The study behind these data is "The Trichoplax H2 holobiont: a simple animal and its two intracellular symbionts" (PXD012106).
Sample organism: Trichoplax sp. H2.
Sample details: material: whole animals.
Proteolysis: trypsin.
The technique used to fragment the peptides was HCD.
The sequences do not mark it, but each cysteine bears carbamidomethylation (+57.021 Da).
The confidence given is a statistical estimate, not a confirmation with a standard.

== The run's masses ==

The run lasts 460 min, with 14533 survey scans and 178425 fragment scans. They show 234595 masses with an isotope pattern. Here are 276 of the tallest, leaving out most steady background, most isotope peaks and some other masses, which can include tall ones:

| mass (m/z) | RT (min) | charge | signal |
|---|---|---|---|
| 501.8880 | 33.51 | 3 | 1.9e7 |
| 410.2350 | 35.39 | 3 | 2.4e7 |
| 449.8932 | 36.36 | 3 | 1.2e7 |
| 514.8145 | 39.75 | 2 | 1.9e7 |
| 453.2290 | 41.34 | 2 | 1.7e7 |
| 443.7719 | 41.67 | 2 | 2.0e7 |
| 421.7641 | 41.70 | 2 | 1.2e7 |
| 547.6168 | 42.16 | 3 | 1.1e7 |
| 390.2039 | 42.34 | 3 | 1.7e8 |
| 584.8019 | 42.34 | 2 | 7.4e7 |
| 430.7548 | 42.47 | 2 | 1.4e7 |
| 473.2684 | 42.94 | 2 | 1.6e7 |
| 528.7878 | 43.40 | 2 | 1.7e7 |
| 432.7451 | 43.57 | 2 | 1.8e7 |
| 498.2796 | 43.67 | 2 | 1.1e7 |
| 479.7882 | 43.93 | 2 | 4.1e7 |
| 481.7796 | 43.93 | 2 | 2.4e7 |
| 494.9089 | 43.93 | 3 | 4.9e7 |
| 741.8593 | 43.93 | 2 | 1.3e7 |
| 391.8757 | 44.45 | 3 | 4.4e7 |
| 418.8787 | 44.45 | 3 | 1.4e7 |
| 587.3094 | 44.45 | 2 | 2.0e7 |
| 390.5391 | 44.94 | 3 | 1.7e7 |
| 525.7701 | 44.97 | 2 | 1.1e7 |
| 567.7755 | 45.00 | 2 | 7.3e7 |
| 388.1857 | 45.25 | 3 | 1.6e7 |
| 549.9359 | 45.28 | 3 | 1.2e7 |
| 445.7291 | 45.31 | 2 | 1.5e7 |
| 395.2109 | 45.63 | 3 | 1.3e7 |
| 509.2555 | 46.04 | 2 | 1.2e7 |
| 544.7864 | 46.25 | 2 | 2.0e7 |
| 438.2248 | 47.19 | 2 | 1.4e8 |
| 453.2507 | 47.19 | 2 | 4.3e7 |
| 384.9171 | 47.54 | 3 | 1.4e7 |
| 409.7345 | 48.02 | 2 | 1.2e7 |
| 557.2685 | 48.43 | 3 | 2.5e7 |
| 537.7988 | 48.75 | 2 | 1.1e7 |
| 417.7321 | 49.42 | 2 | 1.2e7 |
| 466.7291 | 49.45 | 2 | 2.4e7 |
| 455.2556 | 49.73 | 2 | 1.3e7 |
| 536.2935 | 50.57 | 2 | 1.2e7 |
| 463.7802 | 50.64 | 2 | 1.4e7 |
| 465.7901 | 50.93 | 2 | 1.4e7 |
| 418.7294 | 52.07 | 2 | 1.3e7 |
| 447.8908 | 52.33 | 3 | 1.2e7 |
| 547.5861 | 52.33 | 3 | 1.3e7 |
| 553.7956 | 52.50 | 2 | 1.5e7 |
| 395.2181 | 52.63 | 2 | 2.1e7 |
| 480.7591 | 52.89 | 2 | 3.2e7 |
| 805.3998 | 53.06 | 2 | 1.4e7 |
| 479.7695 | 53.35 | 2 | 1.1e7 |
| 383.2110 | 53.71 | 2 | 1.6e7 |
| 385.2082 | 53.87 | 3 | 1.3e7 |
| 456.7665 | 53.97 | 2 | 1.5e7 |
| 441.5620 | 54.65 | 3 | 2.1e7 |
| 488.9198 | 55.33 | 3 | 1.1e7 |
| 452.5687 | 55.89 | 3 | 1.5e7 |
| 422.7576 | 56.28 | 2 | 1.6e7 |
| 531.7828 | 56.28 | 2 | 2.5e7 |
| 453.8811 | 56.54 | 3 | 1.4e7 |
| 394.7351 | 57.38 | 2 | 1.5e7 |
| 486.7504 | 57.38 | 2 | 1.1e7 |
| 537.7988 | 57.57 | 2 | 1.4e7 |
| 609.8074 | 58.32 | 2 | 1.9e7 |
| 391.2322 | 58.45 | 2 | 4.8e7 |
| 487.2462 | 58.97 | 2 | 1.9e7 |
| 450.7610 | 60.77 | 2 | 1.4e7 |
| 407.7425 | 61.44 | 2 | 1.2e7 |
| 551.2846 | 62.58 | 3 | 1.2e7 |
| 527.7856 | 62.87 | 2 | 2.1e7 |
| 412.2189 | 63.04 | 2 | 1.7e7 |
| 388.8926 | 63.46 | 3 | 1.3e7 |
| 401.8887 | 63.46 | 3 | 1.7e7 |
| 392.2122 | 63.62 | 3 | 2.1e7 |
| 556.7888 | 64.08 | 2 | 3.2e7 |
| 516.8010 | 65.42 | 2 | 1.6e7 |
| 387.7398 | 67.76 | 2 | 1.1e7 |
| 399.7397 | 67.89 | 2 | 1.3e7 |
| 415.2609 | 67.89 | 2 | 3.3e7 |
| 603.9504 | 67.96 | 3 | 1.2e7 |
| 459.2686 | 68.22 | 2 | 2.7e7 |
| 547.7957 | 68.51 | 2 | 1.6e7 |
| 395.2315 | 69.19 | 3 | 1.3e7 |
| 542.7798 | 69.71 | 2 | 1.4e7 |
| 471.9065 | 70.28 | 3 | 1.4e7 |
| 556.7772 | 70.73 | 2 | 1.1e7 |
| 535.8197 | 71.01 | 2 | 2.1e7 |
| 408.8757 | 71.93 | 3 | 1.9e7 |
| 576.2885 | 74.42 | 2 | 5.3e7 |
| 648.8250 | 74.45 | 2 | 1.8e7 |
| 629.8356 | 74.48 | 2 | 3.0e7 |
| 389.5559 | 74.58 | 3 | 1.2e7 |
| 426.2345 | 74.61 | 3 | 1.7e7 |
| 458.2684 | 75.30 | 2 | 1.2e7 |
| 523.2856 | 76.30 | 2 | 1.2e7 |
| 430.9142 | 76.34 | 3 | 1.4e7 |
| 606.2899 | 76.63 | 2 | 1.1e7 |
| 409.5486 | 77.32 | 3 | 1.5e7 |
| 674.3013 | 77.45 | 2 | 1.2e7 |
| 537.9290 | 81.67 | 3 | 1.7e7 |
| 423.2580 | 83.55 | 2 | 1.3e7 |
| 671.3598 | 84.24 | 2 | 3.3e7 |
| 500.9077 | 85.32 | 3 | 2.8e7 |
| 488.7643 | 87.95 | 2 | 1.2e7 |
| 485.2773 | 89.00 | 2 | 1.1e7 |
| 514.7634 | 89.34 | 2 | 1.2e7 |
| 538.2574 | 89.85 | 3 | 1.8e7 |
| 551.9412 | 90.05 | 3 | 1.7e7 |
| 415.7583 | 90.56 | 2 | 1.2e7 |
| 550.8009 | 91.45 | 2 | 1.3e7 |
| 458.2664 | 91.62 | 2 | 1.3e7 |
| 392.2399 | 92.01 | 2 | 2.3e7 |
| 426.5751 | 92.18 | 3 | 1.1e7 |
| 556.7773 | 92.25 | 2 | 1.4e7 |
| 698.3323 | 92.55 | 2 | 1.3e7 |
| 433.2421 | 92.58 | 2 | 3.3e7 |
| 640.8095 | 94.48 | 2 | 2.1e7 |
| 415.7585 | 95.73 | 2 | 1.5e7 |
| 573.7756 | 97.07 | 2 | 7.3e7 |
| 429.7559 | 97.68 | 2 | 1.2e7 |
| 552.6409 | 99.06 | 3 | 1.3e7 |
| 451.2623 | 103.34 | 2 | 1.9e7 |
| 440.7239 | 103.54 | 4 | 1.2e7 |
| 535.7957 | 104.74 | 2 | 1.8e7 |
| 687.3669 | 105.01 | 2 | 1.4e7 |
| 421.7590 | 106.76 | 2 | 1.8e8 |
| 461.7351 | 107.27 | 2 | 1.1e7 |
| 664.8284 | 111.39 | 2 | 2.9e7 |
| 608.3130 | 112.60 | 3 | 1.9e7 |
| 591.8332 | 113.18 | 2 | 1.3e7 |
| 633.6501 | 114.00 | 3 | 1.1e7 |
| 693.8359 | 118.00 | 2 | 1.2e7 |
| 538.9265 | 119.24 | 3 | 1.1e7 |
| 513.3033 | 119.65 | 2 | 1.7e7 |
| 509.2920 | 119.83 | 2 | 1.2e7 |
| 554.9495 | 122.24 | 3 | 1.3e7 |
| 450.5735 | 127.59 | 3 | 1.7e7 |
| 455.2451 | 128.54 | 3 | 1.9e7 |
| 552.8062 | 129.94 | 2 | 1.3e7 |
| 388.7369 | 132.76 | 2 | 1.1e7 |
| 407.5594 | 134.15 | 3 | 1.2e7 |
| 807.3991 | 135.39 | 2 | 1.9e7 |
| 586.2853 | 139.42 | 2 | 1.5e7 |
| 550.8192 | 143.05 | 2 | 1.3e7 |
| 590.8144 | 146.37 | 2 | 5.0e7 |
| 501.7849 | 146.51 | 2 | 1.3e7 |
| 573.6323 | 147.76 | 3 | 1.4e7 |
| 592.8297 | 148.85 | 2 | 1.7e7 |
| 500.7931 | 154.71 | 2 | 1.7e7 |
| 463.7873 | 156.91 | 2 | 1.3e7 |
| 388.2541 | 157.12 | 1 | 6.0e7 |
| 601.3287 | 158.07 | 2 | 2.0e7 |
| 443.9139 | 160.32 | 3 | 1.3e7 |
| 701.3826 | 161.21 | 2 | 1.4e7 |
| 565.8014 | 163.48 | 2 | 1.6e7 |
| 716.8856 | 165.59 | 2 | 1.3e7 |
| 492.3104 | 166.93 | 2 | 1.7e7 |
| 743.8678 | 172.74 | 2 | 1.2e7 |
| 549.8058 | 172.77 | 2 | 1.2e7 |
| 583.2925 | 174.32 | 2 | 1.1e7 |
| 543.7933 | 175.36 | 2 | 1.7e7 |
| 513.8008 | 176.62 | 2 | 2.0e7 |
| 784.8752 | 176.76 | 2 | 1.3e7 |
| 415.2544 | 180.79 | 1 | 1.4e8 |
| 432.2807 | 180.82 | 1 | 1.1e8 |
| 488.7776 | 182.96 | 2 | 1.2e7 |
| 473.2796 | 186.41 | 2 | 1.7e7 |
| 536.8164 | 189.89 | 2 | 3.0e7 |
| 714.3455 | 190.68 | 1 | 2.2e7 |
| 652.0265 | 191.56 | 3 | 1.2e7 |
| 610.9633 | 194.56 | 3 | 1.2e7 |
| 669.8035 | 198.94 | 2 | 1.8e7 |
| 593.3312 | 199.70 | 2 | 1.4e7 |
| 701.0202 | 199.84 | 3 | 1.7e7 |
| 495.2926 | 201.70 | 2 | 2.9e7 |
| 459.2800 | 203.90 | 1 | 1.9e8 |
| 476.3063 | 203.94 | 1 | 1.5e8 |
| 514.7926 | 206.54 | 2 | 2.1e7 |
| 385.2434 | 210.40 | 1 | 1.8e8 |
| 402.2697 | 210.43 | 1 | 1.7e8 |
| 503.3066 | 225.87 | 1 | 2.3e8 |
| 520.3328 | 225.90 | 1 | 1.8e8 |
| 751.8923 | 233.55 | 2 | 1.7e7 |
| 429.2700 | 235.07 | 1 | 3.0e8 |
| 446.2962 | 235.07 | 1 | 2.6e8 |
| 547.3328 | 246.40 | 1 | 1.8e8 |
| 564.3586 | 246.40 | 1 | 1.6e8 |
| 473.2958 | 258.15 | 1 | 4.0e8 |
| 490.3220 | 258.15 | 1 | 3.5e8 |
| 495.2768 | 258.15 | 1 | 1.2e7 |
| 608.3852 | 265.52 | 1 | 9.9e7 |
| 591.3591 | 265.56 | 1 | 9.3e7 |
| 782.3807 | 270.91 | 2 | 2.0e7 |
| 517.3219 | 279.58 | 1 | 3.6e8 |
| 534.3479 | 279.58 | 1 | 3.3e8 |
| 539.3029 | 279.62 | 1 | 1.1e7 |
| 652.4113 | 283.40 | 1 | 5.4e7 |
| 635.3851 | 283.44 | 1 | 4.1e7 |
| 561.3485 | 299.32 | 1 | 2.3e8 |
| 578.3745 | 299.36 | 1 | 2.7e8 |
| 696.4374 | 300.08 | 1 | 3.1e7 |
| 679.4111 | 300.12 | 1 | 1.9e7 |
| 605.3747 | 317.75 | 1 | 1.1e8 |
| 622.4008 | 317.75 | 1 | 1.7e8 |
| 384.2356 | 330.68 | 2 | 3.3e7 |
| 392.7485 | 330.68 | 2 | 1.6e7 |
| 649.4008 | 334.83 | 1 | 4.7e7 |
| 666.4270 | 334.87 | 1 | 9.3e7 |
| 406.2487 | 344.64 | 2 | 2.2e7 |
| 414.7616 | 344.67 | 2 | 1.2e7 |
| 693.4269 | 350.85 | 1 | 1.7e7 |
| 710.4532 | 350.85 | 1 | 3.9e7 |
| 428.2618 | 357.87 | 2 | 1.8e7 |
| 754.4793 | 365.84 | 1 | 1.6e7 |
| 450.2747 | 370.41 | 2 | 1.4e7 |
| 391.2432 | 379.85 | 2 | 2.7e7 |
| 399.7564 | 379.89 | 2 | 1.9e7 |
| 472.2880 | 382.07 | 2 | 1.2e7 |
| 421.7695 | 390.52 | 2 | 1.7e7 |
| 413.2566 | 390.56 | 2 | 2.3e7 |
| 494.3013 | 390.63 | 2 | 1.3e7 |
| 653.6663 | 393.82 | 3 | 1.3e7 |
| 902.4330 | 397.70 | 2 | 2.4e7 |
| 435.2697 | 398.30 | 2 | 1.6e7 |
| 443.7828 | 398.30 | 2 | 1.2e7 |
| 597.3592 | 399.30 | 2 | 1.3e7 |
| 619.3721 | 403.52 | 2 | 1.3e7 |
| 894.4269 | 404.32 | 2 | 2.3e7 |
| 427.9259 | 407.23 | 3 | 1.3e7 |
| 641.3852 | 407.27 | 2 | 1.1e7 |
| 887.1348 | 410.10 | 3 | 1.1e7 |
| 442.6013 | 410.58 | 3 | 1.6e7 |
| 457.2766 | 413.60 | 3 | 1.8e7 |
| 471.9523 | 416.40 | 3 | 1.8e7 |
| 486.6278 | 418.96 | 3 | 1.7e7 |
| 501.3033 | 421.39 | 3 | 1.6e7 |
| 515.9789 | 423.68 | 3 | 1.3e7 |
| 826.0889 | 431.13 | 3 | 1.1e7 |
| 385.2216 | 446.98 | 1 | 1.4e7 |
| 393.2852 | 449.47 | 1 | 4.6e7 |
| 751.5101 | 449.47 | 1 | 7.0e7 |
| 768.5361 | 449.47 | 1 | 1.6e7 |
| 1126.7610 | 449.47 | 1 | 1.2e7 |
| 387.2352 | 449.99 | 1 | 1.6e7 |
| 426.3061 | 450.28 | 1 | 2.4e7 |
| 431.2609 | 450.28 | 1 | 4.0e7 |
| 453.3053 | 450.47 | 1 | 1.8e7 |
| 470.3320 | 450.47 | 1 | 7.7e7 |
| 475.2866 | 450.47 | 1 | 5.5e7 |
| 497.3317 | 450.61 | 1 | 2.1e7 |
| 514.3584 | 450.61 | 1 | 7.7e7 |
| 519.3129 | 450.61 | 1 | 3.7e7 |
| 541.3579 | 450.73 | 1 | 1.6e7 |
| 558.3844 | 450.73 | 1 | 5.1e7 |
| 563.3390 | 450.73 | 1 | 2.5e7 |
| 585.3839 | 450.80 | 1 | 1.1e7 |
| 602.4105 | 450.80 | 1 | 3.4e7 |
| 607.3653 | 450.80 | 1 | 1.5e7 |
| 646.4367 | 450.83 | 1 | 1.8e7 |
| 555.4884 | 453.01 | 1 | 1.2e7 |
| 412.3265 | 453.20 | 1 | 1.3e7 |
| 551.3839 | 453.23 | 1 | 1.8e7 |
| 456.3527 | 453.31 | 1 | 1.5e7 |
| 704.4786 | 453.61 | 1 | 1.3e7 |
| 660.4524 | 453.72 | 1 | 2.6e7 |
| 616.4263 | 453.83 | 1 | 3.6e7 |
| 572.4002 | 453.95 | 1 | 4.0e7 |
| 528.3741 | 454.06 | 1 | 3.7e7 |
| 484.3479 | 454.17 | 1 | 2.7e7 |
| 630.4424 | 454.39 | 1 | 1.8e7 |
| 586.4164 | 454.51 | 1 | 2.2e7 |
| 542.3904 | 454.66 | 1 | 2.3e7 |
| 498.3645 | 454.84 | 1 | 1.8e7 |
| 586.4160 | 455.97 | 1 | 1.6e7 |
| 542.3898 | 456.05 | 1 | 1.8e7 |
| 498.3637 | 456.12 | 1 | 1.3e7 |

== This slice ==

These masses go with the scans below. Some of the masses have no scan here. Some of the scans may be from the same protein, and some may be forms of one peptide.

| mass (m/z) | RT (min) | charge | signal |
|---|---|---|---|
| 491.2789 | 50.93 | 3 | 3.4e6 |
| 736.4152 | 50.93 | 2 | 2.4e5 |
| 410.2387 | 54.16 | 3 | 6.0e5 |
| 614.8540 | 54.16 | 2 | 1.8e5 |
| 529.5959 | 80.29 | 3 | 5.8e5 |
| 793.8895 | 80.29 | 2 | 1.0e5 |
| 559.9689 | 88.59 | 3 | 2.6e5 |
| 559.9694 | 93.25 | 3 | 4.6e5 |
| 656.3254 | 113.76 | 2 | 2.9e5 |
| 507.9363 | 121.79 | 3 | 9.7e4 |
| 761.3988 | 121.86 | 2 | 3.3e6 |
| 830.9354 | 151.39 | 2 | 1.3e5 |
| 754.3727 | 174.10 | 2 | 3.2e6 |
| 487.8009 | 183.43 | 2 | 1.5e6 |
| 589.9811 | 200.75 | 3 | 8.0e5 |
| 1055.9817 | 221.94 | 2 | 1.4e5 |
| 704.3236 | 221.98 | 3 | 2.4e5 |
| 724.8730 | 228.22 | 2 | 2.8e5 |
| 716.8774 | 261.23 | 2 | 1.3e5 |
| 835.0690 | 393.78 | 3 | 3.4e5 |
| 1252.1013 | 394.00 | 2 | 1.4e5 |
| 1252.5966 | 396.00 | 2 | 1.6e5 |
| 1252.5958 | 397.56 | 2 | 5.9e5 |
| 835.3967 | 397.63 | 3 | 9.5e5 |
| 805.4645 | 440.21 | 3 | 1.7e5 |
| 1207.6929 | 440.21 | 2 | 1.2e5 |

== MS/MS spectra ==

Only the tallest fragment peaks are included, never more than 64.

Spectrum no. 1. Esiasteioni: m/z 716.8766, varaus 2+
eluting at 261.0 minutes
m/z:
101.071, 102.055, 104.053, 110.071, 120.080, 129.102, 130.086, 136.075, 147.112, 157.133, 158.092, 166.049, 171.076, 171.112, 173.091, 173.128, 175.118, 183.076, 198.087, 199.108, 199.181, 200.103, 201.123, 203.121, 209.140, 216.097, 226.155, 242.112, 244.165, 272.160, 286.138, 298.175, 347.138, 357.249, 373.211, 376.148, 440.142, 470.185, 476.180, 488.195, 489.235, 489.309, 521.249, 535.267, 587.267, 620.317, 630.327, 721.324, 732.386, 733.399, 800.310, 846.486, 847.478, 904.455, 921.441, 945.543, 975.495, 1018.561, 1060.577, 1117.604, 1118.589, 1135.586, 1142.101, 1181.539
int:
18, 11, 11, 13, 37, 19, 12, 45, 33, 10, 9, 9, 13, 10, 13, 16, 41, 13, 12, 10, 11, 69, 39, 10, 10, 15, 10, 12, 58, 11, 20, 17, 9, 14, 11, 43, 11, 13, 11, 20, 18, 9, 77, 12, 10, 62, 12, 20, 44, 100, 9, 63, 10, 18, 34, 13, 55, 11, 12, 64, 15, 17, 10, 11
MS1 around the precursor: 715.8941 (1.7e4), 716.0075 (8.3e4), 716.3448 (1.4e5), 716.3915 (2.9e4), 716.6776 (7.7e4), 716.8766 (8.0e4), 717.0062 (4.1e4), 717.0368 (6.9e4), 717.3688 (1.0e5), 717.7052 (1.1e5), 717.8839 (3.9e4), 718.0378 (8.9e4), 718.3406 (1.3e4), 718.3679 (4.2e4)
Possible peptides:
1) SDIGDVILVGGMTR: 0.98
Peak assignments:
175.12	y1
521.25	y5
620.32	y6
733.40	y7
846.49	y8
945.54	y9
1060.58	y10
1117.60	y11
488.20	b5
587.27	b6
158.09	y1-NH3
470.19	b5-H2O
286.14	internal-DIG
104.05	Imm-M
Likely also present: AQM(+15.99)EYFNTQTALPYDLPK, 3+, precursor 716.01. Ions: y1 147.11, b2 200.10, y2 244.17, b3 347.14, y3 357.25, b4 476.18, y6 732.39

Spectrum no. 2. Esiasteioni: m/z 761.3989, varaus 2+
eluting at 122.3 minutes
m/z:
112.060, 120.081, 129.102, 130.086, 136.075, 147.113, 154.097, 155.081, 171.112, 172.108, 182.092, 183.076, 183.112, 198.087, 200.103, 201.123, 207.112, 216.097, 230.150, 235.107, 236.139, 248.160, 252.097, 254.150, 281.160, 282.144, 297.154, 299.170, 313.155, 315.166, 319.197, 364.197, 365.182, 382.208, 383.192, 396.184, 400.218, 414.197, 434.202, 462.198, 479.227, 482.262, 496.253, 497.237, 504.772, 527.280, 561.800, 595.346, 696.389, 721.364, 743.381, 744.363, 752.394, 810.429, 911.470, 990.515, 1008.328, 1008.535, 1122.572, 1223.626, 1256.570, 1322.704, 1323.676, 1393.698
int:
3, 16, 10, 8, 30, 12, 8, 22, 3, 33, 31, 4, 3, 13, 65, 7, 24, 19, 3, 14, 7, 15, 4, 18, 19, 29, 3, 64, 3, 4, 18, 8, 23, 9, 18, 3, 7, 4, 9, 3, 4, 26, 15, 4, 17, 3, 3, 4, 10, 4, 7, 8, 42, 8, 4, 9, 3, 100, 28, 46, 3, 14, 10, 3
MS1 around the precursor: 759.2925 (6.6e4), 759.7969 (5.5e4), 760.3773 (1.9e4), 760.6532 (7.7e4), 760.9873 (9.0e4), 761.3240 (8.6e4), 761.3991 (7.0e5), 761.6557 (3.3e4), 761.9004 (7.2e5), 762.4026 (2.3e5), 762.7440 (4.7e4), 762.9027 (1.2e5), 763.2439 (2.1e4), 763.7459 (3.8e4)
Possible peptides:
1) QAVTNPTNTLYATK: 0.99
Peak assignments:
147.11	y1
248.16	y2
319.20	y3
482.26	y4
595.35	y5
696.39	y6
810.43	y7
911.47	y8
1008.54	y9
504.77	y9++
1122.57	y10
561.80	y10++
1223.63	y11
1322.70	y12
200.10	b2
299.17	b3
400.22	b4
129.10	y1-H2O
130.09	y1-NH3
230.15	y2-H2O
990.52	y9-H2O
182.09	b2-H2O
183.08	b2-NH3
281.16	b3-H2O
282.14	b3-NH3
382.21	b4-H2O
383.19	b4-NH3
496.25	b5-H2O
497.24	b5-NH3
172.11	a2
752.39	precursor-H2O++
171.11	internal-AV
183.11	internal-VT-H2O
198.09	internal-TN-H2O
201.12	internal-VT
207.11	internal-YA-CO
216.10	internal-TN
235.11	internal-YA
297.15	internal-VTN-H2O
315.17	internal-VTN
414.20	internal-TNPT
527.28	internal-PTNTL
136.08	Imm-Y

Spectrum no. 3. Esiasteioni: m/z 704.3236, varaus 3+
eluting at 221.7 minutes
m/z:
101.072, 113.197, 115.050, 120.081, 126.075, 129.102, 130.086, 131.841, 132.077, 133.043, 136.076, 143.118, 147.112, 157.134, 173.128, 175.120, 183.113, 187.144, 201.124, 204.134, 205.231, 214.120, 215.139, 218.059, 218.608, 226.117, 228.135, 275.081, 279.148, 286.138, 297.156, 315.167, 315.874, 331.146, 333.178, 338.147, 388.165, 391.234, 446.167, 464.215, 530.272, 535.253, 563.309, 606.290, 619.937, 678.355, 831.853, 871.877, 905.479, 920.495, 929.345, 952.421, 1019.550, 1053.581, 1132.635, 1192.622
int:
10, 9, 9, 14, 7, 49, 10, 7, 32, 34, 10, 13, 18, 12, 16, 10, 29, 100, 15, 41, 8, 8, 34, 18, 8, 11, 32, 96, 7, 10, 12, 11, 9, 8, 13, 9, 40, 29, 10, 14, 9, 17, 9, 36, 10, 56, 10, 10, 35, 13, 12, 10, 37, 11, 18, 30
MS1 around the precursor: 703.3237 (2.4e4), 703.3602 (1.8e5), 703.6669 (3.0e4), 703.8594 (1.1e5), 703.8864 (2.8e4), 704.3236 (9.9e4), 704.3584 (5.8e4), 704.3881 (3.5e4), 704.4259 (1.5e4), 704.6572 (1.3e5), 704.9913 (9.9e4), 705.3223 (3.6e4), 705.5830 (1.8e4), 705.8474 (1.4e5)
Possible peptides:
1) GAVCGIDLGTTNSCVAAMEGK: 0.90
Peak assignments:
147.11	y1
204.13	y2
333.18	y3
464.22	y4
535.25	y5
606.29	y6
952.42	y9
228.14	b3
388.17	b4
129.10	y1-H2O
130.09	y1-NH3
315.17	y3-H2O
101.07	a2
286.14	internal-GID
446.17	internal-CGID
133.04	Imm-C(cam)

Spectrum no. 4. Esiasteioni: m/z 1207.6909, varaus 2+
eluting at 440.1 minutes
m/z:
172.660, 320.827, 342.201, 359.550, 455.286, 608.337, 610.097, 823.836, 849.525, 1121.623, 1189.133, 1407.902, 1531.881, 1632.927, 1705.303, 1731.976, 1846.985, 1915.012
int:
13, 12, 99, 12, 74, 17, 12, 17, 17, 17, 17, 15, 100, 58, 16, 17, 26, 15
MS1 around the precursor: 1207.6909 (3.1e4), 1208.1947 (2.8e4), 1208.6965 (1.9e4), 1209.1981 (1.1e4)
Possible peptides:
1) DILLLDVTPLSLGIETLGGVFTK: 0.90
Peak assignments:
608.34	y6
1121.62	y11
1531.88	y15
1632.93	y16
1731.98	y17
1846.99	y18
342.20	b3
455.29	b4

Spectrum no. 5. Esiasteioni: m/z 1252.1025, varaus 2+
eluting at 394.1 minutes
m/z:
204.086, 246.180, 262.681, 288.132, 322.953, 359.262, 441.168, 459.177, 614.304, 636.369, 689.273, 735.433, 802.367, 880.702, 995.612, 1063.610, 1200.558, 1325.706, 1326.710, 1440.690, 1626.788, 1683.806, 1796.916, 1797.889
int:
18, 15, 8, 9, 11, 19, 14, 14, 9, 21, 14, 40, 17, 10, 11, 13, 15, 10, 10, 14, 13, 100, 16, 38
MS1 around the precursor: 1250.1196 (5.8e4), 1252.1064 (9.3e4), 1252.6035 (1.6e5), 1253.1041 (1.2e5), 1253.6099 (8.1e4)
Possible peptides:
1) ATNGDTFLGGEDFDNTIVNYLVK: 0.90
Peak assignments:
246.18	y2
359.26	y3
636.37	y5
735.43	y6
1063.61	y9
1325.71	y11
1626.79	y14
1683.81	y15
1796.92	y16
459.18	b5
441.17	b5-H2O
689.27	b7-H2O
802.37	b8-H2O
1326.71	y11 M+1

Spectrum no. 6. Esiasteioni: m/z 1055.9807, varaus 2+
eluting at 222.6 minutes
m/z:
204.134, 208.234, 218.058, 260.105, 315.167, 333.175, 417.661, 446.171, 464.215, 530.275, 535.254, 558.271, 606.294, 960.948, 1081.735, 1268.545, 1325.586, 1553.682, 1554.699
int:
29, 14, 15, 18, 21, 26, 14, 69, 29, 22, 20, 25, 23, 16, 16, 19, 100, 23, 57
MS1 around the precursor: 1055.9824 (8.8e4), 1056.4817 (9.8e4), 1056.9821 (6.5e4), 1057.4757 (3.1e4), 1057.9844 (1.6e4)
The same neutral mass as scan 3, at another charge. The peaks in common include that scan's y2, y3, y4, y5 and y6.
Possible peptides:
1) GAVCGIDLGTTNSCVAAMEGK: 0.90
Peak assignments:
204.13	y2
333.18	y3
464.22	y4
535.25	y5
606.29	y6
1268.55	y12
1325.59	y13
1553.68	y15
558.27	b6
315.17	y3-H2O
530.28	a6
218.06	internal-CG
260.11	internal-VC
446.17	internal-CGID

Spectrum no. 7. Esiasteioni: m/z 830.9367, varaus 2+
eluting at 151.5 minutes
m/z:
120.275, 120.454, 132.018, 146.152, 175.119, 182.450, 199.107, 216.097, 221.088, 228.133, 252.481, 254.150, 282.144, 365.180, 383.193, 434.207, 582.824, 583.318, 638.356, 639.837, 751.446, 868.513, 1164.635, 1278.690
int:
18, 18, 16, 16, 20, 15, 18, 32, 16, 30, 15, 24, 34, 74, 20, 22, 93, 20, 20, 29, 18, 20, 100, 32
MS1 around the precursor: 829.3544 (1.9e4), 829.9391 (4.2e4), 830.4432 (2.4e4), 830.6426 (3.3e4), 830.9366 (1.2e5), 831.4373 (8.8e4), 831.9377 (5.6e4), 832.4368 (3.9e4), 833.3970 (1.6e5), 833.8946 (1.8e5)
Possible peptides:
1) (-17.03)-QAVTNPTNTLYATKR: 0.90
Peak assignments:
175.12	y1
638.36	y5
751.45	y6
1164.64	y10
582.82	y10++
1278.69	y11
639.84	y11++
282.14	b3
383.19	b4
365.18	b4-H2O
254.15	a3
199.11	internal-PT
216.10	internal-TN

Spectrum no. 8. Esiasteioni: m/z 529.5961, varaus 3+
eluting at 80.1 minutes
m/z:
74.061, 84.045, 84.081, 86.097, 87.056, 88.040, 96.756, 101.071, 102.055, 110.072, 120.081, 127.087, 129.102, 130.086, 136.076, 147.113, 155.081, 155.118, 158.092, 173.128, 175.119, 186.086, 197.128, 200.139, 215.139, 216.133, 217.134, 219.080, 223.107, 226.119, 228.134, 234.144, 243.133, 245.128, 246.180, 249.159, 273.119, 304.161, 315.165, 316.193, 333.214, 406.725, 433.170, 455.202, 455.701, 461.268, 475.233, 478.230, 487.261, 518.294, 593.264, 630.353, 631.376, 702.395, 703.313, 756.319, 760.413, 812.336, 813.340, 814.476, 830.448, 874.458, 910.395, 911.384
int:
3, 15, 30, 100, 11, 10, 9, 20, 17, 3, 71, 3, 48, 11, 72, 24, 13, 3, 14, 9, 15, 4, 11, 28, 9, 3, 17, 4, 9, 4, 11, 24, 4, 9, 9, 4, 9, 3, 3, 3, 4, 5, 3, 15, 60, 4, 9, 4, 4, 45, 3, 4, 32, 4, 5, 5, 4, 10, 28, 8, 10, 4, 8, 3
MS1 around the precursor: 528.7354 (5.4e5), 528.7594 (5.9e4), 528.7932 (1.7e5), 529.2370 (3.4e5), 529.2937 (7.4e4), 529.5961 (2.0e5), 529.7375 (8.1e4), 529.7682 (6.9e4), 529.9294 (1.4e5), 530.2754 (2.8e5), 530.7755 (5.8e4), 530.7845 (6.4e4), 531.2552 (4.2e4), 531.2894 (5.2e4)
Possible peptides:
1) M(+15.99)KETAESYIGSQVK: 0.90
Peak assignments:
147.11	y1
74.06	y1++
246.18	y2
461.27	y4
518.29	y5
631.38	y6
316.19	y6++
129.10	y1-H2O
130.09	y1-NH3
273.12	internal-GSQ
315.17	internal-SQV
84.05	Imm-E-H2O
84.08	Imm-K-NH3
86.10	Imm-L/I
101.07	Imm-Q
102.06	Imm-E
136.08	Imm-Y

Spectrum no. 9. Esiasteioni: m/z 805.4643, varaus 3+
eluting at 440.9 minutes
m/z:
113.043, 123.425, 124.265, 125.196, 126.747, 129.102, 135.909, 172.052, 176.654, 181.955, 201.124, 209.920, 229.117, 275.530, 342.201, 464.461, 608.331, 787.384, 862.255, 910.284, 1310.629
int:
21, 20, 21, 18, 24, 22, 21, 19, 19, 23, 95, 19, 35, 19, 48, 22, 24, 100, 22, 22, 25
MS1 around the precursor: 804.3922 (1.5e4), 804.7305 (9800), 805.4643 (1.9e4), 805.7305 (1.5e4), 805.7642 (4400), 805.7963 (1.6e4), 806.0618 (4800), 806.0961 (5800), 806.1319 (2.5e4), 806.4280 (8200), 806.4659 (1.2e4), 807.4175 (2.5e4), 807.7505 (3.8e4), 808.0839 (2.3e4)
Possible peptides:
1) DILLLDVTPLSLGIETLGGVFTK: 0.60
2) anything else: 0.40
Peak assignments:
608.33	y6
229.12	b2
342.20	b3
129.10	y1-H2O
201.12	a2

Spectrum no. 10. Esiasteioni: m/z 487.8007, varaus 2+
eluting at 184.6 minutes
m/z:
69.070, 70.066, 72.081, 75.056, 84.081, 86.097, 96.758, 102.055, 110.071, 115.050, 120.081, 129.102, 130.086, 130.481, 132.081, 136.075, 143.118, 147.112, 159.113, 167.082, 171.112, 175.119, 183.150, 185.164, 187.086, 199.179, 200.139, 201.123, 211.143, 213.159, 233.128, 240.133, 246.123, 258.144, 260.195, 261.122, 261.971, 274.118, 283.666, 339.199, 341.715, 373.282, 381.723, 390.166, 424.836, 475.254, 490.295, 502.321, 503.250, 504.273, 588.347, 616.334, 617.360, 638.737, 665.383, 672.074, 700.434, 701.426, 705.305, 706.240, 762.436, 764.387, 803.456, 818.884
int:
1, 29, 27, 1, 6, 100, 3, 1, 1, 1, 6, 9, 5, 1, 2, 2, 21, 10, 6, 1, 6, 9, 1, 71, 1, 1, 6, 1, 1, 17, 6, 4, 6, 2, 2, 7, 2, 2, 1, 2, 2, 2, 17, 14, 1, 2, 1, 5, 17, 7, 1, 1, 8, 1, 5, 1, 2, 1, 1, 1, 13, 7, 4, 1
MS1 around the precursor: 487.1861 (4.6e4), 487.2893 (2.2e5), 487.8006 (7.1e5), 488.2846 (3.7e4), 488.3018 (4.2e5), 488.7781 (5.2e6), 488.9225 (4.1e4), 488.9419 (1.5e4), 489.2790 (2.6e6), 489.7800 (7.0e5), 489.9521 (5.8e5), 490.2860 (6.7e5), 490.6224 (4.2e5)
Possible peptides:
1) IVPYEIIK: 0.99
Peak assignments:
147.11	y1
260.20	y2
373.28	y3
502.32	y4
665.38	y5
762.44	y6
381.72	y6++
213.16	b2
129.10	y1-H2O
130.09	y1-NH3
185.16	a2
233.13	internal-PY-CO
261.12	internal-PY
390.17	internal-PYE
503.25	internal-PYEI
616.33	internal-PYEII
70.07	Imm-P
72.08	Imm-V
84.08	Imm-K-NH3
86.10	Imm-L/I
102.06	Imm-E
136.08	Imm-Y

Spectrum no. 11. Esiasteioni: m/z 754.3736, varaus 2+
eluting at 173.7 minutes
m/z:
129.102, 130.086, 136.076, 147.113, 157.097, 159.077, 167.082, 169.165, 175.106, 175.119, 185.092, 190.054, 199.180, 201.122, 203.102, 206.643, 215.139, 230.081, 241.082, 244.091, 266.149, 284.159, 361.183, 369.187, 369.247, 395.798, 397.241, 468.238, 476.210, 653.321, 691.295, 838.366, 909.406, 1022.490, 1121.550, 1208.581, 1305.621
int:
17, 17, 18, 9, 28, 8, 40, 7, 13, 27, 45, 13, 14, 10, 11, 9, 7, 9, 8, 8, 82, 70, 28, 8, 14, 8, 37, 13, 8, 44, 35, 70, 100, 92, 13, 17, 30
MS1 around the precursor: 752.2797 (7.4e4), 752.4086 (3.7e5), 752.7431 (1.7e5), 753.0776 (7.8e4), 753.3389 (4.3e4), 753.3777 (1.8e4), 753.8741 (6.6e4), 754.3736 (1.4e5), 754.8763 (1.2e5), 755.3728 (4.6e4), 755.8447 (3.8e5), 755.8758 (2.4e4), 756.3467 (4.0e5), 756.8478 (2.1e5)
Possible peptides:
1) TTPSVIAFTNDGER: 0.99
Peak assignments:
175.12	y1
361.18	y3
476.21	y4
691.30	y6
838.37	y7
909.41	y8
1022.49	y9
1121.55	y10
1208.58	y11
1305.62	y12
653.32	y12++
203.10	b2
185.09	b2-H2O
468.24	b5-H2O
175.11	a2
266.15	internal-PSV-H2O
284.16	internal-PSV
397.24	internal-PSVI

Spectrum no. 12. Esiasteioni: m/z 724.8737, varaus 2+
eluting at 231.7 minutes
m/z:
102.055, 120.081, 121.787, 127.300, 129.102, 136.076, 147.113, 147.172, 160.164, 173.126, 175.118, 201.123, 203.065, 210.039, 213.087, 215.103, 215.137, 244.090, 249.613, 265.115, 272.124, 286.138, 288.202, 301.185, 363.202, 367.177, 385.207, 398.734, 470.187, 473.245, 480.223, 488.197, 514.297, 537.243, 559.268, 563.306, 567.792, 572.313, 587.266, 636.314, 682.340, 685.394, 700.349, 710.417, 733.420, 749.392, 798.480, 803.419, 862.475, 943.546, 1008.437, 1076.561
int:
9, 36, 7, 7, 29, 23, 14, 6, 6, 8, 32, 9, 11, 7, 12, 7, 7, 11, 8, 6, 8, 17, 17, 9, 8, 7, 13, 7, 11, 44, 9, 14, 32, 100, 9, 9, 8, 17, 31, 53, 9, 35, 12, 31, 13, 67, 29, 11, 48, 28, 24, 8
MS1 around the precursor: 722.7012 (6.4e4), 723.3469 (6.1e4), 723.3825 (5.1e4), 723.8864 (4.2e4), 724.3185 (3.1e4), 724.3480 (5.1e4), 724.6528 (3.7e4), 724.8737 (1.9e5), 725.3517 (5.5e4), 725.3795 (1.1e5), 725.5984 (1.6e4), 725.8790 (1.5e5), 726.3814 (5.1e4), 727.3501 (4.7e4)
Against scan 1, this peptide measures about 15.99 Da heavier. The peaks in common include scan 1's b5, b6 and y1. Moved by the same mass: that scan's y5 to 537.24, y6 to 636.31, y7 to 749.39, y8 to 862.48.
Possible peptides:
1) SDIGDVILVGGM(+15.99)TR: 0.99
Peak assignments:
175.12	y1
480.22	y4
537.24	y5
636.31	y6
749.39	y7
862.48	y8
203.07	b2
488.20	b5
587.27	b6
700.35	b7
473.25	y5-CH4SO
572.31	y6-CH4SO
685.39	y7-CH4SO
798.48	y8-CH4SO
470.19	b5-H2O
682.34	b7-H2O
559.27	a6
215.10	internal-DV
272.12	internal-GDV
286.14	internal-DIG
385.21	internal-IGDV

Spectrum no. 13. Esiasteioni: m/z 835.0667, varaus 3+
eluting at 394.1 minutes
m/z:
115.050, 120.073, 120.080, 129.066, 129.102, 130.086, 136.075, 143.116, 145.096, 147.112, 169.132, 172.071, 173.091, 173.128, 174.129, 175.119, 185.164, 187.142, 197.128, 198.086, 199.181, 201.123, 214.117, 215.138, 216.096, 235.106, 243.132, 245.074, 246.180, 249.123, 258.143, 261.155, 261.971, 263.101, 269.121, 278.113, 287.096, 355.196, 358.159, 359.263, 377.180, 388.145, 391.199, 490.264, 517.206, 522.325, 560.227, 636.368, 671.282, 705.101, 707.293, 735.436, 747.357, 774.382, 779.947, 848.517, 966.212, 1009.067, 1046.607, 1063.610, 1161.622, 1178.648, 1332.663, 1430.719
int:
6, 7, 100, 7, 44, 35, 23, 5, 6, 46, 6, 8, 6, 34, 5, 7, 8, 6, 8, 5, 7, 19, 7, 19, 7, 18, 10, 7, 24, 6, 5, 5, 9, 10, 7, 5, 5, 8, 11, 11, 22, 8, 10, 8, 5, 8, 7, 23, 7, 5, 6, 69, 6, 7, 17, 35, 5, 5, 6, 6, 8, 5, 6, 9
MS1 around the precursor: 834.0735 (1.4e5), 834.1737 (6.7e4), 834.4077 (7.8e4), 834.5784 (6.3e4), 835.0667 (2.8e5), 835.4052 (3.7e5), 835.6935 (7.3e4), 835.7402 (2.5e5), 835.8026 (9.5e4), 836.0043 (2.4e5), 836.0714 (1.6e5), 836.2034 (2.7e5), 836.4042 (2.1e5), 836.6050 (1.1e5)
Same neutral mass as scan 5, in a different charge state and at about the same time. Shared peaks include that scan's y2, y3, y5, y6 and y9.
Possible peptides:
1) ATNGDTFLGGEDFDNTIVNYLVK: 0.90
Peak assignments:
147.11	y1
246.18	y2
359.26	y3
522.33	y4
636.37	y5
735.44	y6
848.52	y7
1063.61	y9
173.09	b2
560.23	b6
707.29	b7
129.10	y1-H2O
130.09	y1-NH3
269.12	b3-H2O
145.10	a2
115.05	internal-GG
172.07	internal-NG
187.14	internal-TI-CO
197.13	internal-TI-H2O
198.09	internal-TN-H2O
214.12	internal-VN
215.14	internal-TI
216.10	internal-TN
235.11	internal-DF-CO
245.07	internal-ED
249.12	internal-TF
263.10	internal-DF
278.11	internal-NY
287.10	internal-NGD
377.18	internal-VNY
388.15	internal-TNGD
490.26	internal-IVNY
120.08	Imm-F
136.08	Imm-Y

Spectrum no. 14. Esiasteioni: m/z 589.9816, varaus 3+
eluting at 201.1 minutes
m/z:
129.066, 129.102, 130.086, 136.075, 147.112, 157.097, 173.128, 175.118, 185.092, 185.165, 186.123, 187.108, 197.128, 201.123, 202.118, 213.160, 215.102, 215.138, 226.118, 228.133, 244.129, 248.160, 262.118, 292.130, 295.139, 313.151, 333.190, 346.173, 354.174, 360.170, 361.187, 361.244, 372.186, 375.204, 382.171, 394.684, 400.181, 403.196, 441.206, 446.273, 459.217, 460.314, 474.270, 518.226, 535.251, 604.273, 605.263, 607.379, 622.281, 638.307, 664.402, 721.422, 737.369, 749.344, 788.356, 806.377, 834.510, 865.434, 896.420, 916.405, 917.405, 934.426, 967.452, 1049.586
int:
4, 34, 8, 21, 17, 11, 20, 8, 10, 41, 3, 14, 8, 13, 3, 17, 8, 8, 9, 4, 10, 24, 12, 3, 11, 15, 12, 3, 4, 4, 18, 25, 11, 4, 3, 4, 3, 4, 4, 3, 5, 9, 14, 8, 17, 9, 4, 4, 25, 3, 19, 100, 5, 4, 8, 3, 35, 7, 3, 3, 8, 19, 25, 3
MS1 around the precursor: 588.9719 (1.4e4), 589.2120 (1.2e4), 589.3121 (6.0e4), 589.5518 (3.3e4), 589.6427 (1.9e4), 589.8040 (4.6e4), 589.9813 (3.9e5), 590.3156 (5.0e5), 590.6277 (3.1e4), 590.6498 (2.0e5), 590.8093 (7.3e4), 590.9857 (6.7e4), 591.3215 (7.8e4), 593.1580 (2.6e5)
Possible peptides:
1) DKQYSPSQIGGFVLTK: 0.99
Peak assignments:
147.11	y1
248.16	y2
361.24	y3
460.31	y4
607.38	y5
664.40	y6
721.42	y7
834.51	y8
1049.59	y10
244.13	b2
372.19	b3
535.25	b4
622.28	b5
360.17	b6++
934.43	b8
129.10	y1-H2O
130.09	y1-NH3
226.12	b2-H2O
354.17	b3-H2O
518.23	b4-NH3
604.27	b5-H2O
788.36	b7-H2O
394.68	b7-H2O++
916.41	b8-H2O
917.41	b8-NH3
157.10	internal-SP-CO
185.09	internal-SP
185.17	internal-VL-CO
197.13	internal-LT-H2O
213.16	internal-VL
215.14	internal-LT
228.13	internal-IGG
262.12	internal-GGF
292.13	internal-QY
295.14	internal-PSQ-H2O
313.15	internal-PSQ
361.19	internal-GGFV
375.20	internal-IGGF
400.18	internal-SPSQ
136.08	Imm-Y

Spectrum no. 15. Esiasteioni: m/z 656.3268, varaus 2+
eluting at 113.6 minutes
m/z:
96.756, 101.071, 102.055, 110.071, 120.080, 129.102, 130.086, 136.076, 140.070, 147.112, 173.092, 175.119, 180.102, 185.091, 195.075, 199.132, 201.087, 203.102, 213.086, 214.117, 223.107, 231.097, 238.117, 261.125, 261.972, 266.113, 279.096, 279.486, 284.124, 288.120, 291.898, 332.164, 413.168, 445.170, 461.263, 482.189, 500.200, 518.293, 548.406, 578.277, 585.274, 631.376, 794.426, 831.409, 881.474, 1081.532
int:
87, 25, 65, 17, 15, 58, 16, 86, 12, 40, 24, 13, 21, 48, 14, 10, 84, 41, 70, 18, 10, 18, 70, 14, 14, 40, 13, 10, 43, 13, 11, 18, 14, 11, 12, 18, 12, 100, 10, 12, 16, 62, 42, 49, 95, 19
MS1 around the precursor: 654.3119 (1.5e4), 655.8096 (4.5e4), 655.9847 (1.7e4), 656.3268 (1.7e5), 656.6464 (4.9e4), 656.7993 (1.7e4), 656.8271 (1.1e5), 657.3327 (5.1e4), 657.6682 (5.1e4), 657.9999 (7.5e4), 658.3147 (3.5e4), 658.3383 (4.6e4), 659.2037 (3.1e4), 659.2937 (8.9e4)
Relative to scan 8, the neutral mass is about 275.13 Da lighter. Shared peaks include that scan's y1, y4, y5 and y6.
Possible peptides:
1) ETAESYIGSQVK: 0.99
Peak assignments:
147.11	y1
461.26	y4
518.29	y5
631.38	y6
794.43	y7
881.47	y8
1081.53	y10
231.10	b2
129.10	y1-H2O
130.09	y1-NH3
213.09	b2-H2O
284.12	b3-H2O
413.17	b4-H2O
500.20	b5-H2O
102.06	a1
203.10	a2
173.09	internal-TA
201.09	internal-AE
288.12	internal-AES
101.07	Imm-Q
136.08	Imm-Y

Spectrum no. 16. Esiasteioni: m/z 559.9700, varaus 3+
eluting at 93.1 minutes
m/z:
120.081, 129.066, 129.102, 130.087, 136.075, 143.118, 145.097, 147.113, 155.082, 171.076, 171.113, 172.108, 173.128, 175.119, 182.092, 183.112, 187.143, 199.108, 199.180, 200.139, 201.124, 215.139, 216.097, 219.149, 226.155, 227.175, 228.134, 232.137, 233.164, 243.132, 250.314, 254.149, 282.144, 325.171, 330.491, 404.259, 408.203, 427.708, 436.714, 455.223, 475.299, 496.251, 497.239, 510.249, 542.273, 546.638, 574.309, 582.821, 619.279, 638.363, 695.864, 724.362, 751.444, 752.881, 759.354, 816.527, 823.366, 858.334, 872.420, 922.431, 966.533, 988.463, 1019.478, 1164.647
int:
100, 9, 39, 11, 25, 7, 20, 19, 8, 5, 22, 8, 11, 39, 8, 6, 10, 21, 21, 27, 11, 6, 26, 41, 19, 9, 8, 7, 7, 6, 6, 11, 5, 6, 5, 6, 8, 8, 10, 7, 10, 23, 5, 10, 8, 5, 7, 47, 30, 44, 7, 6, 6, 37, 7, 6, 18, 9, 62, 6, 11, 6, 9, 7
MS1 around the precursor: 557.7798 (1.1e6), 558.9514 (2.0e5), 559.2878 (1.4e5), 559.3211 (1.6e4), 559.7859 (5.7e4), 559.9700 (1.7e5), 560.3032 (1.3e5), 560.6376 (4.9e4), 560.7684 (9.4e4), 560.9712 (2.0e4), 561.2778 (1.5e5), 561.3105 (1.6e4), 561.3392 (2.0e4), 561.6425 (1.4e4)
Against scan 7, the neutral mass is about 17.03 Da heavier. The peaks in common include that scan's y1, y5, y6, y10 and y10++.
Possible peptides:
1) QAVTNPTNTLYATKR: 0.99
Peak assignments:
175.12	y1
404.26	y3
475.30	y4
638.36	y5
751.44	y6
966.53	y8
1164.65	y10
582.82	y10++
574.31	y10-NH3++
182.09	b2-H2O
282.14	b3-NH3
496.25	b5-H2O
497.24	b5-NH3
172.11	a2
136.08	Imm-Y

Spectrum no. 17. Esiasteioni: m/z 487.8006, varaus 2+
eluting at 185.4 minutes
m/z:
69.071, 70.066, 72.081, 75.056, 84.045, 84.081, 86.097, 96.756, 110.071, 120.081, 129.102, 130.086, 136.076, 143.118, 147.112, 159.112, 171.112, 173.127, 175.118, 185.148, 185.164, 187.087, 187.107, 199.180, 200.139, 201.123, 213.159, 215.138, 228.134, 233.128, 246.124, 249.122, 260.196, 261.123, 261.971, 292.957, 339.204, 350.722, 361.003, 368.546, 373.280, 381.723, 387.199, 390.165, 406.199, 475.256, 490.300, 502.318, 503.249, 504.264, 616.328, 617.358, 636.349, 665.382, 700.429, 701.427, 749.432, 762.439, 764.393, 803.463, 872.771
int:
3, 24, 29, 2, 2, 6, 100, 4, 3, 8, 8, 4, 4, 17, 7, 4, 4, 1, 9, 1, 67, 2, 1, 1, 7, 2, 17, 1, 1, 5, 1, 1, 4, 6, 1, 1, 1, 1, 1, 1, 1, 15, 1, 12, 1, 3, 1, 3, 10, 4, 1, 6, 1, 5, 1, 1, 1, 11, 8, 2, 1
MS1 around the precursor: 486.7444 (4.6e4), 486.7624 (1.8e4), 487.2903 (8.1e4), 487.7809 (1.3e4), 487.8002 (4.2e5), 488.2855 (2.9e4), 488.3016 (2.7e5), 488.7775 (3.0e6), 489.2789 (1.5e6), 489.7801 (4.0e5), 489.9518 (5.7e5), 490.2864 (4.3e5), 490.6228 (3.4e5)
Same precursor as scan 10. The peaks in common include scan 10's b2, y1, y2, y3, y4, y5, y6 and y6++.
Possible peptides:
1) IVPYEIIK: 0.99
Peak assignments:
147.11	y1
260.20	y2
373.28	y3
502.32	y4
665.38	y5
762.44	y6
381.72	y6++
213.16	b2
129.10	y1-H2O
130.09	y1-NH3
185.16	a2
233.13	internal-PY-CO
261.12	internal-PY
390.17	internal-PYE
406.20	internal-YEI
503.25	internal-PYEI
616.33	internal-PYEII
70.07	Imm-P
72.08	Imm-V
84.05	Imm-E-H2O
84.08	Imm-K-NH3
86.10	Imm-L/I
136.08	Imm-Y

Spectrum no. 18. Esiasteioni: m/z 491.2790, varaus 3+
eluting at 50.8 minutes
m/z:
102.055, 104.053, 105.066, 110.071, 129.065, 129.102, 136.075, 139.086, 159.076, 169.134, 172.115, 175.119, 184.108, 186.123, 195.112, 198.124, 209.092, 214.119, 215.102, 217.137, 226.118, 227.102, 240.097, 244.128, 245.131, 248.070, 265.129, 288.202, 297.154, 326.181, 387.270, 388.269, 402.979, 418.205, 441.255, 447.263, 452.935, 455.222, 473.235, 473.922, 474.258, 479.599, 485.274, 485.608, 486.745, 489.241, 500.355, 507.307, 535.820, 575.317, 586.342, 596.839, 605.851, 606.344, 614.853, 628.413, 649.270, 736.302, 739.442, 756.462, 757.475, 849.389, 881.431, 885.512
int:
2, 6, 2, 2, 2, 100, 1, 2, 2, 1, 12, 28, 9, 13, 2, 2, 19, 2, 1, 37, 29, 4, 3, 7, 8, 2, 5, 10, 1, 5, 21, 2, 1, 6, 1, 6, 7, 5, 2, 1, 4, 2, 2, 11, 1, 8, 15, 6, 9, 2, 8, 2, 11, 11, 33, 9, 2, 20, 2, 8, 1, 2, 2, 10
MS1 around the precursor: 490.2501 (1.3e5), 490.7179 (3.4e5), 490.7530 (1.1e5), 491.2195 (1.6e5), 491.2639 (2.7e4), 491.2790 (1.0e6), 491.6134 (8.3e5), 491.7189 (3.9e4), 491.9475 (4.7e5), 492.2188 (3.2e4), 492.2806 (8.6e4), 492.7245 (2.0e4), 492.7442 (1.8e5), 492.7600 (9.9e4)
Possible peptides:
1) DKGTGKEQQIVIR: 0.99
Peak assignments:
175.12	y1
288.20	y2
387.27	y3
500.36	y4
628.41	y5
885.51	y7
507.31	y8++
535.82	y9++
586.34	y10++
614.85	y11++
452.94	y12+++
244.13	b2
486.75	b9++
739.44	y6-NH3
605.85	y11-H2O++
606.34	y11-NH3++
226.12	b2-H2O
227.10	b2-NH3
485.27	precursor-H2O+++
159.08	internal-GT
186.12	internal-KG
102.06	Imm-E

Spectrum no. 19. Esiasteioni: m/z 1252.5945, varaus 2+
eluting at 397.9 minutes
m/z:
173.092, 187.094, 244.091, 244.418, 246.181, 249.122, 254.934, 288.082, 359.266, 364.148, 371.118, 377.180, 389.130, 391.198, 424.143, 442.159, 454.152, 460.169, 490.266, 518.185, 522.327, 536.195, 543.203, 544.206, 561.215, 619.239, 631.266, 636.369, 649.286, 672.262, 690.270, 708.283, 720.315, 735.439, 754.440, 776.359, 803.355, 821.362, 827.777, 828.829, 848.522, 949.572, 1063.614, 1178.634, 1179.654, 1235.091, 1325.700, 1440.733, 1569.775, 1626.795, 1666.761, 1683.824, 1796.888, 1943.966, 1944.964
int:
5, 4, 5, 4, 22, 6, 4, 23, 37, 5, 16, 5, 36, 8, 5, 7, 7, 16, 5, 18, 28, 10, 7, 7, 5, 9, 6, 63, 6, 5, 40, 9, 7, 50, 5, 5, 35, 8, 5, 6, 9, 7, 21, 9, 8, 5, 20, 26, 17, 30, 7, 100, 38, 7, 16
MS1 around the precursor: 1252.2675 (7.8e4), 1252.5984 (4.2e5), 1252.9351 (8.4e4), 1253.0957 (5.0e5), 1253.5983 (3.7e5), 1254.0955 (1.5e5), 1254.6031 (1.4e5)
Compared with scan 5, this peptide measures about 0.98 Da heavier. Shared peaks include scan 5's y3, y5, y6, y9, y11, y14, y15 and y16. Shifted by that mass: scan 5's b5 to 460.17.
Possible peptides:
1) ATN(+0.98)GDTFLGGEDFDNTIVNYLVK: 0.95
Peak assignments:
246.18	y2
359.27	y3
522.33	y4
636.37	y5
735.44	y6
848.52	y7
949.57	y8
1063.61	y9
1178.63	y10
1325.70	y11
1440.73	y12
1569.78	y13
1626.80	y14
1683.82	y15
1796.89	y16
1943.97	y17
173.09	b2
460.17	b5
561.22	b6
708.28	b7
821.36	b8
442.16	b5-H2O
543.20	b6-H2O
690.27	b7-H2O
803.36	b8-H2O
244.09	internal-GGE
249.12	internal-TF
288.08	internal-N(+0.98)GD
364.15	internal-DTF
377.18	internal-VNY
389.13	internal-TN(+0.98)GD
391.20	internal-NYL
490.27	internal-IVNY

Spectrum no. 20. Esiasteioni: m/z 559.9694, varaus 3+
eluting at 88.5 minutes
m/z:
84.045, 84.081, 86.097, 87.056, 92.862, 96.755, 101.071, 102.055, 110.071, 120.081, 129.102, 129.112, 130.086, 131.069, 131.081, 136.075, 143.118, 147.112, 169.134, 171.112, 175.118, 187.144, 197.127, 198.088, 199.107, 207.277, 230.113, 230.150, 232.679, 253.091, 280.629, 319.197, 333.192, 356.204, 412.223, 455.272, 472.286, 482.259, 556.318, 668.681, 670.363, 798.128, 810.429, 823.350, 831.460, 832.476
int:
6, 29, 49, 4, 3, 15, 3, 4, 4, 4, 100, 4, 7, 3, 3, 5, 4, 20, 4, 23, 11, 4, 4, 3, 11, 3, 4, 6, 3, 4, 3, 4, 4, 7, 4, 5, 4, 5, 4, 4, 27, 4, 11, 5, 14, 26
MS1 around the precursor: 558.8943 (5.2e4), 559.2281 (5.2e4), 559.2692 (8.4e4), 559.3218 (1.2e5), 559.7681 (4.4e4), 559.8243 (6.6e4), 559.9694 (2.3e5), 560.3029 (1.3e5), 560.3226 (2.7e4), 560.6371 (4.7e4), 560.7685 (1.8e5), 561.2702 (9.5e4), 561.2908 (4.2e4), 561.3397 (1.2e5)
Against scan 2, the neutral mass is about 156.10 Da heavier. The peaks in common include scan 2's y1, y3, y4 and y7. Shifted by that mass: scan 2's b2 to 356.20 (b3 here), b3 to 455.27 (b4 here), b4 to 556.32 (b5 here).
Possible peptides:
1) RQAVTNPTNTLYATK: 0.99
Peak assignments:
147.11	y1
319.20	y3
482.26	y4
810.43	y7
356.20	b3
455.27	b4
556.32	b5
670.36	b6
129.10	y1-H2O
130.09	y1-NH3
230.15	y2-H2O
129.11	a1
84.05	Imm-Q-NH3
84.08	Imm-K-NH3
86.10	Imm-L/I
87.06	Imm-N
101.07	Imm-Q
136.08	Imm-Y

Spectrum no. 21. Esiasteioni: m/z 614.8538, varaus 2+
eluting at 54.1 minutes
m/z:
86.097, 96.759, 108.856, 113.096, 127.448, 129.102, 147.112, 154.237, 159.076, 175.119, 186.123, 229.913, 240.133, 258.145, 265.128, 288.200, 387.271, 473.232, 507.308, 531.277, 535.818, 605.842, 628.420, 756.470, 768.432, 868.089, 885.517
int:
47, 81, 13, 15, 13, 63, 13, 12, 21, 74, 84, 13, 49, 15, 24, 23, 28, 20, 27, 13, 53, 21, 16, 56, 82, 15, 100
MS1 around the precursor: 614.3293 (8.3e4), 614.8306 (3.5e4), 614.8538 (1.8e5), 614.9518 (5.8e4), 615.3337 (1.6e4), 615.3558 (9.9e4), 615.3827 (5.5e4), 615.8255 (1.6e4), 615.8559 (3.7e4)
Relative to scan 18, this peptide measures about 243.12 Da lighter. Shared peaks include that scan's y1, y2, y3, y5, y7, y8++ and y9++.
Possible peptides:
1) GTGKEQQIVIR: 0.99
Peak assignments:
175.12	y1
288.20	y2
387.27	y3
628.42	y5
756.47	y6
885.52	y7
507.31	y8++
535.82	y9++
159.08	b2
473.23	b5
605.84	precursor-H2O++
186.12	internal-GK
240.13	internal-KE-H2O
258.15	internal-KE
86.10	Imm-L/I

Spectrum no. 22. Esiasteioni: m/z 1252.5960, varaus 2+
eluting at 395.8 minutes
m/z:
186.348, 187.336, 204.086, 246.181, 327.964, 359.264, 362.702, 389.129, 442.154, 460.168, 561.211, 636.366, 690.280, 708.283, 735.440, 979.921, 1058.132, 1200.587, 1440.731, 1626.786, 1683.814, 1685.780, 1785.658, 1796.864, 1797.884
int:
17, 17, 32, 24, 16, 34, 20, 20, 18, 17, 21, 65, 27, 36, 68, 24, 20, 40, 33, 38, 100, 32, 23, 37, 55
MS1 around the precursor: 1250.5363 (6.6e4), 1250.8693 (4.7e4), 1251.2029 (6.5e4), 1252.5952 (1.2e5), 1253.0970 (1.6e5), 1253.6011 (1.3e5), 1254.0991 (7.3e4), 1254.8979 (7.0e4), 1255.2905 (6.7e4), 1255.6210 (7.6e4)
The same precursor as scan 19, but 2 min earlier. Shared peaks include that scan's b7, y2, y3, y5, y6, y12, y14 and y15.
Possible peptides:
1) ATN(+0.98)GDTFLGGEDFDNTIVNYLVK: 0.80
2) anything else: 0.20
Peak assignments:
246.18	y2
359.26	y3
636.37	y5
735.44	y6
1440.73	y12
1626.79	y14
1683.81	y15
460.17	b5
561.21	b6
708.28	b7
442.15	b5-H2O
690.28	b7-H2O
389.13	internal-TN(+0.98)GD

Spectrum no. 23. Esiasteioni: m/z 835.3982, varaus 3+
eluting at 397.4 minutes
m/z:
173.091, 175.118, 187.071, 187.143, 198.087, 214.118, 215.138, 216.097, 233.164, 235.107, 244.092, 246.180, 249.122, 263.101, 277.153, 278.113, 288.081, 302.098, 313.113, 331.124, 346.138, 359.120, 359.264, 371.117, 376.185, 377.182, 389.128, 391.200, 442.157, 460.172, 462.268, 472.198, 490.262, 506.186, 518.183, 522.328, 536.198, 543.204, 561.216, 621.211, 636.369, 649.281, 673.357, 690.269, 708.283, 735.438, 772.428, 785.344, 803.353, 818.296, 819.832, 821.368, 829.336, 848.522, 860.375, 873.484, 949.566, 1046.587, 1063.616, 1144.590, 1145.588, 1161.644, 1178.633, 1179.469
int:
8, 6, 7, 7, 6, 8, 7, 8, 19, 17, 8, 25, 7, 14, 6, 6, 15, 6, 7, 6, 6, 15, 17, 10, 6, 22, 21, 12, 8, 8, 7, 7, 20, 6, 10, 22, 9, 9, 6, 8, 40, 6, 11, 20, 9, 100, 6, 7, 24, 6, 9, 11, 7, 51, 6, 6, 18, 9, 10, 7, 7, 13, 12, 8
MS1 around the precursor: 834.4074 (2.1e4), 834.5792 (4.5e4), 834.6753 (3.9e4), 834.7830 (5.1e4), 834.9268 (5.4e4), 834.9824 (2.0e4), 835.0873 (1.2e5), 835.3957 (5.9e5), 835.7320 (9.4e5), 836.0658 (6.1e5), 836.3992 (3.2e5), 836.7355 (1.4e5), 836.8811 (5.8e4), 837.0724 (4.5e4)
The same neutral mass as scan 19, at another charge and at about the same time. Recurring here: scan 19's y3, y4, y5, y6, y7, y8, y9 and y10.
Possible peptides:
1) ATN(+0.98)GDTFLGGEDFDNTIVNYLVK: 0.95
Peak assignments:
246.18	y2
359.26	y3
522.33	y4
636.37	y5
735.44	y6
848.52	y7
949.57	y8
1063.62	y9
1178.63	y10
173.09	b2
460.17	b5
561.22	b6
708.28	b7
821.37	b8
1179.47	b12
1046.59	y9-NH3
442.16	b5-H2O
543.20	b6-H2O
690.27	b7-H2O
803.35	b8-H2O
860.38	b9-H2O
187.07	internal-GE
187.14	internal-TI-CO
198.09	internal-NT-H2O
214.12	internal-VN
215.14	internal-TI
216.10	internal-NT
235.11	internal-DF-CO
244.09	internal-GGE
249.12	internal-TF
263.10	internal-DF
277.15	internal-YL
278.11	internal-NY
288.08	internal-N(+0.98)GD
302.10	internal-GED
313.11	internal-DNT-H2O
331.12	internal-DNT
359.12	internal-GGED
377.18	internal-VNY
389.13	internal-TN(+0.98)GD
391.20	internal-NYL
490.26	internal-IVNY

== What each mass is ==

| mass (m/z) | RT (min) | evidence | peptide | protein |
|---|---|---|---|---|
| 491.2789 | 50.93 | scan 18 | DKGTGKEQQIVIR | Uncharacterized protein (B3SBY2) |
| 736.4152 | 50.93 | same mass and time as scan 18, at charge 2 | DKGTGKEQQIVIR | Uncharacterized protein (B3SBY2) |
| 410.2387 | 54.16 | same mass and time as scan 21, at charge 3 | GTGKEQQIVIR | Uncharacterized protein (B3SBY2) |
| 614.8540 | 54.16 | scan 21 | GTGKEQQIVIR | Uncharacterized protein (B3SBY2) |
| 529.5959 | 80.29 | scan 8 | M(+15.99)KETAESYIGSQVK | Uncharacterized protein (B3SBY2) |
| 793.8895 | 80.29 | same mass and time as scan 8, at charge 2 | M(+15.99)KETAESYIGSQVK | Uncharacterized protein (B3SBY2) |
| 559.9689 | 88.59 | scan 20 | RQAVTNPTNTLYATK | Uncharacterized protein (B3SBY2) |
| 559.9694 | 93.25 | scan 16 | QAVTNPTNTLYATKR | Uncharacterized protein (B3SBY2) |
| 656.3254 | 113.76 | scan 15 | ETAESYIGSQVK | Uncharacterized protein (B3SBY2) |
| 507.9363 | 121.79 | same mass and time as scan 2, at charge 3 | QAVTNPTNTLYATK | Uncharacterized protein (B3SBY2) |
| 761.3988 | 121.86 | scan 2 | QAVTNPTNTLYATK | Uncharacterized protein (B3SBY2) |
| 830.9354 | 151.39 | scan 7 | (-17.03)-QAVTNPTNTLYATKR | Uncharacterized protein (B3SBY2) |
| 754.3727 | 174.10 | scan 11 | TTPSVIAFTNDGER | Uncharacterized protein (B3SBY2) |
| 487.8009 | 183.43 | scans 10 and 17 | IVPYEIIK | Uncharacterized protein (B3SBY2) |
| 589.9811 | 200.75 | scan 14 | DKQYSPSQIGGFVLTK | Uncharacterized protein (B3SBY2) |
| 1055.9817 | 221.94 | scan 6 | GAVCGIDLGTTNSCVAAMEGK | Uncharacterized protein (B3SBY2) |
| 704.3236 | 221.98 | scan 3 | GAVCGIDLGTTNSCVAAMEGK | Uncharacterized protein (B3SBY2) |
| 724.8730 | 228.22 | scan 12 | SDIGDVILVGGM(+15.99)TR | Uncharacterized protein (B3SBY2) |
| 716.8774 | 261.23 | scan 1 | SDIGDVILVGGMTR | Uncharacterized protein (B3SBY2) |
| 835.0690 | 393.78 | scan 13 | ATNGDTFLGGEDFDNTIVNYLVK | Uncharacterized protein (B3SBY2) |
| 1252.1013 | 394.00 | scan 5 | ATNGDTFLGGEDFDNTIVNYLVK | Uncharacterized protein (B3SBY2) |
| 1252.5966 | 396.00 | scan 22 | ATN(+0.98)GDTFLGGEDFDNTIVNYLVK (uncertain) | Uncharacterized protein (B3SBY2), if the peptide is right |
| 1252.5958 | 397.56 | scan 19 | ATN(+0.98)GDTFLGGEDFDNTIVNYLVK | Uncharacterized protein (B3SBY2) |
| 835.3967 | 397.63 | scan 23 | ATN(+0.98)GDTFLGGEDFDNTIVNYLVK | Uncharacterized protein (B3SBY2) |
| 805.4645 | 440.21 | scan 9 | DILLLDVTPLSLGIETLGGVFTK (uncertain) | Uncharacterized protein (B3SBY2), if the peptide is right |
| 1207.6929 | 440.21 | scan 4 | DILLLDVTPLSLGIETLGGVFTK | Uncharacterized protein (B3SBY2) |

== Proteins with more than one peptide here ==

- Scans 1, 2, 3, 4, 5, 6, 7, 8, 10, 11, 12, 13, 14, 15, 16, 17, 18, 19, 20, 21 and 23: 14 peptides of Uncharacterized protein (TRIADDRAFT_64372, B3SBY2, Trichoplax adhaerens). These scans cover residues 11-31, 44-57, 65-80, 97-104, 116-145, 224-246, 336-349, 362-384 and 464-476 of its 603 residues. Scans 9 and 22 may belong here too.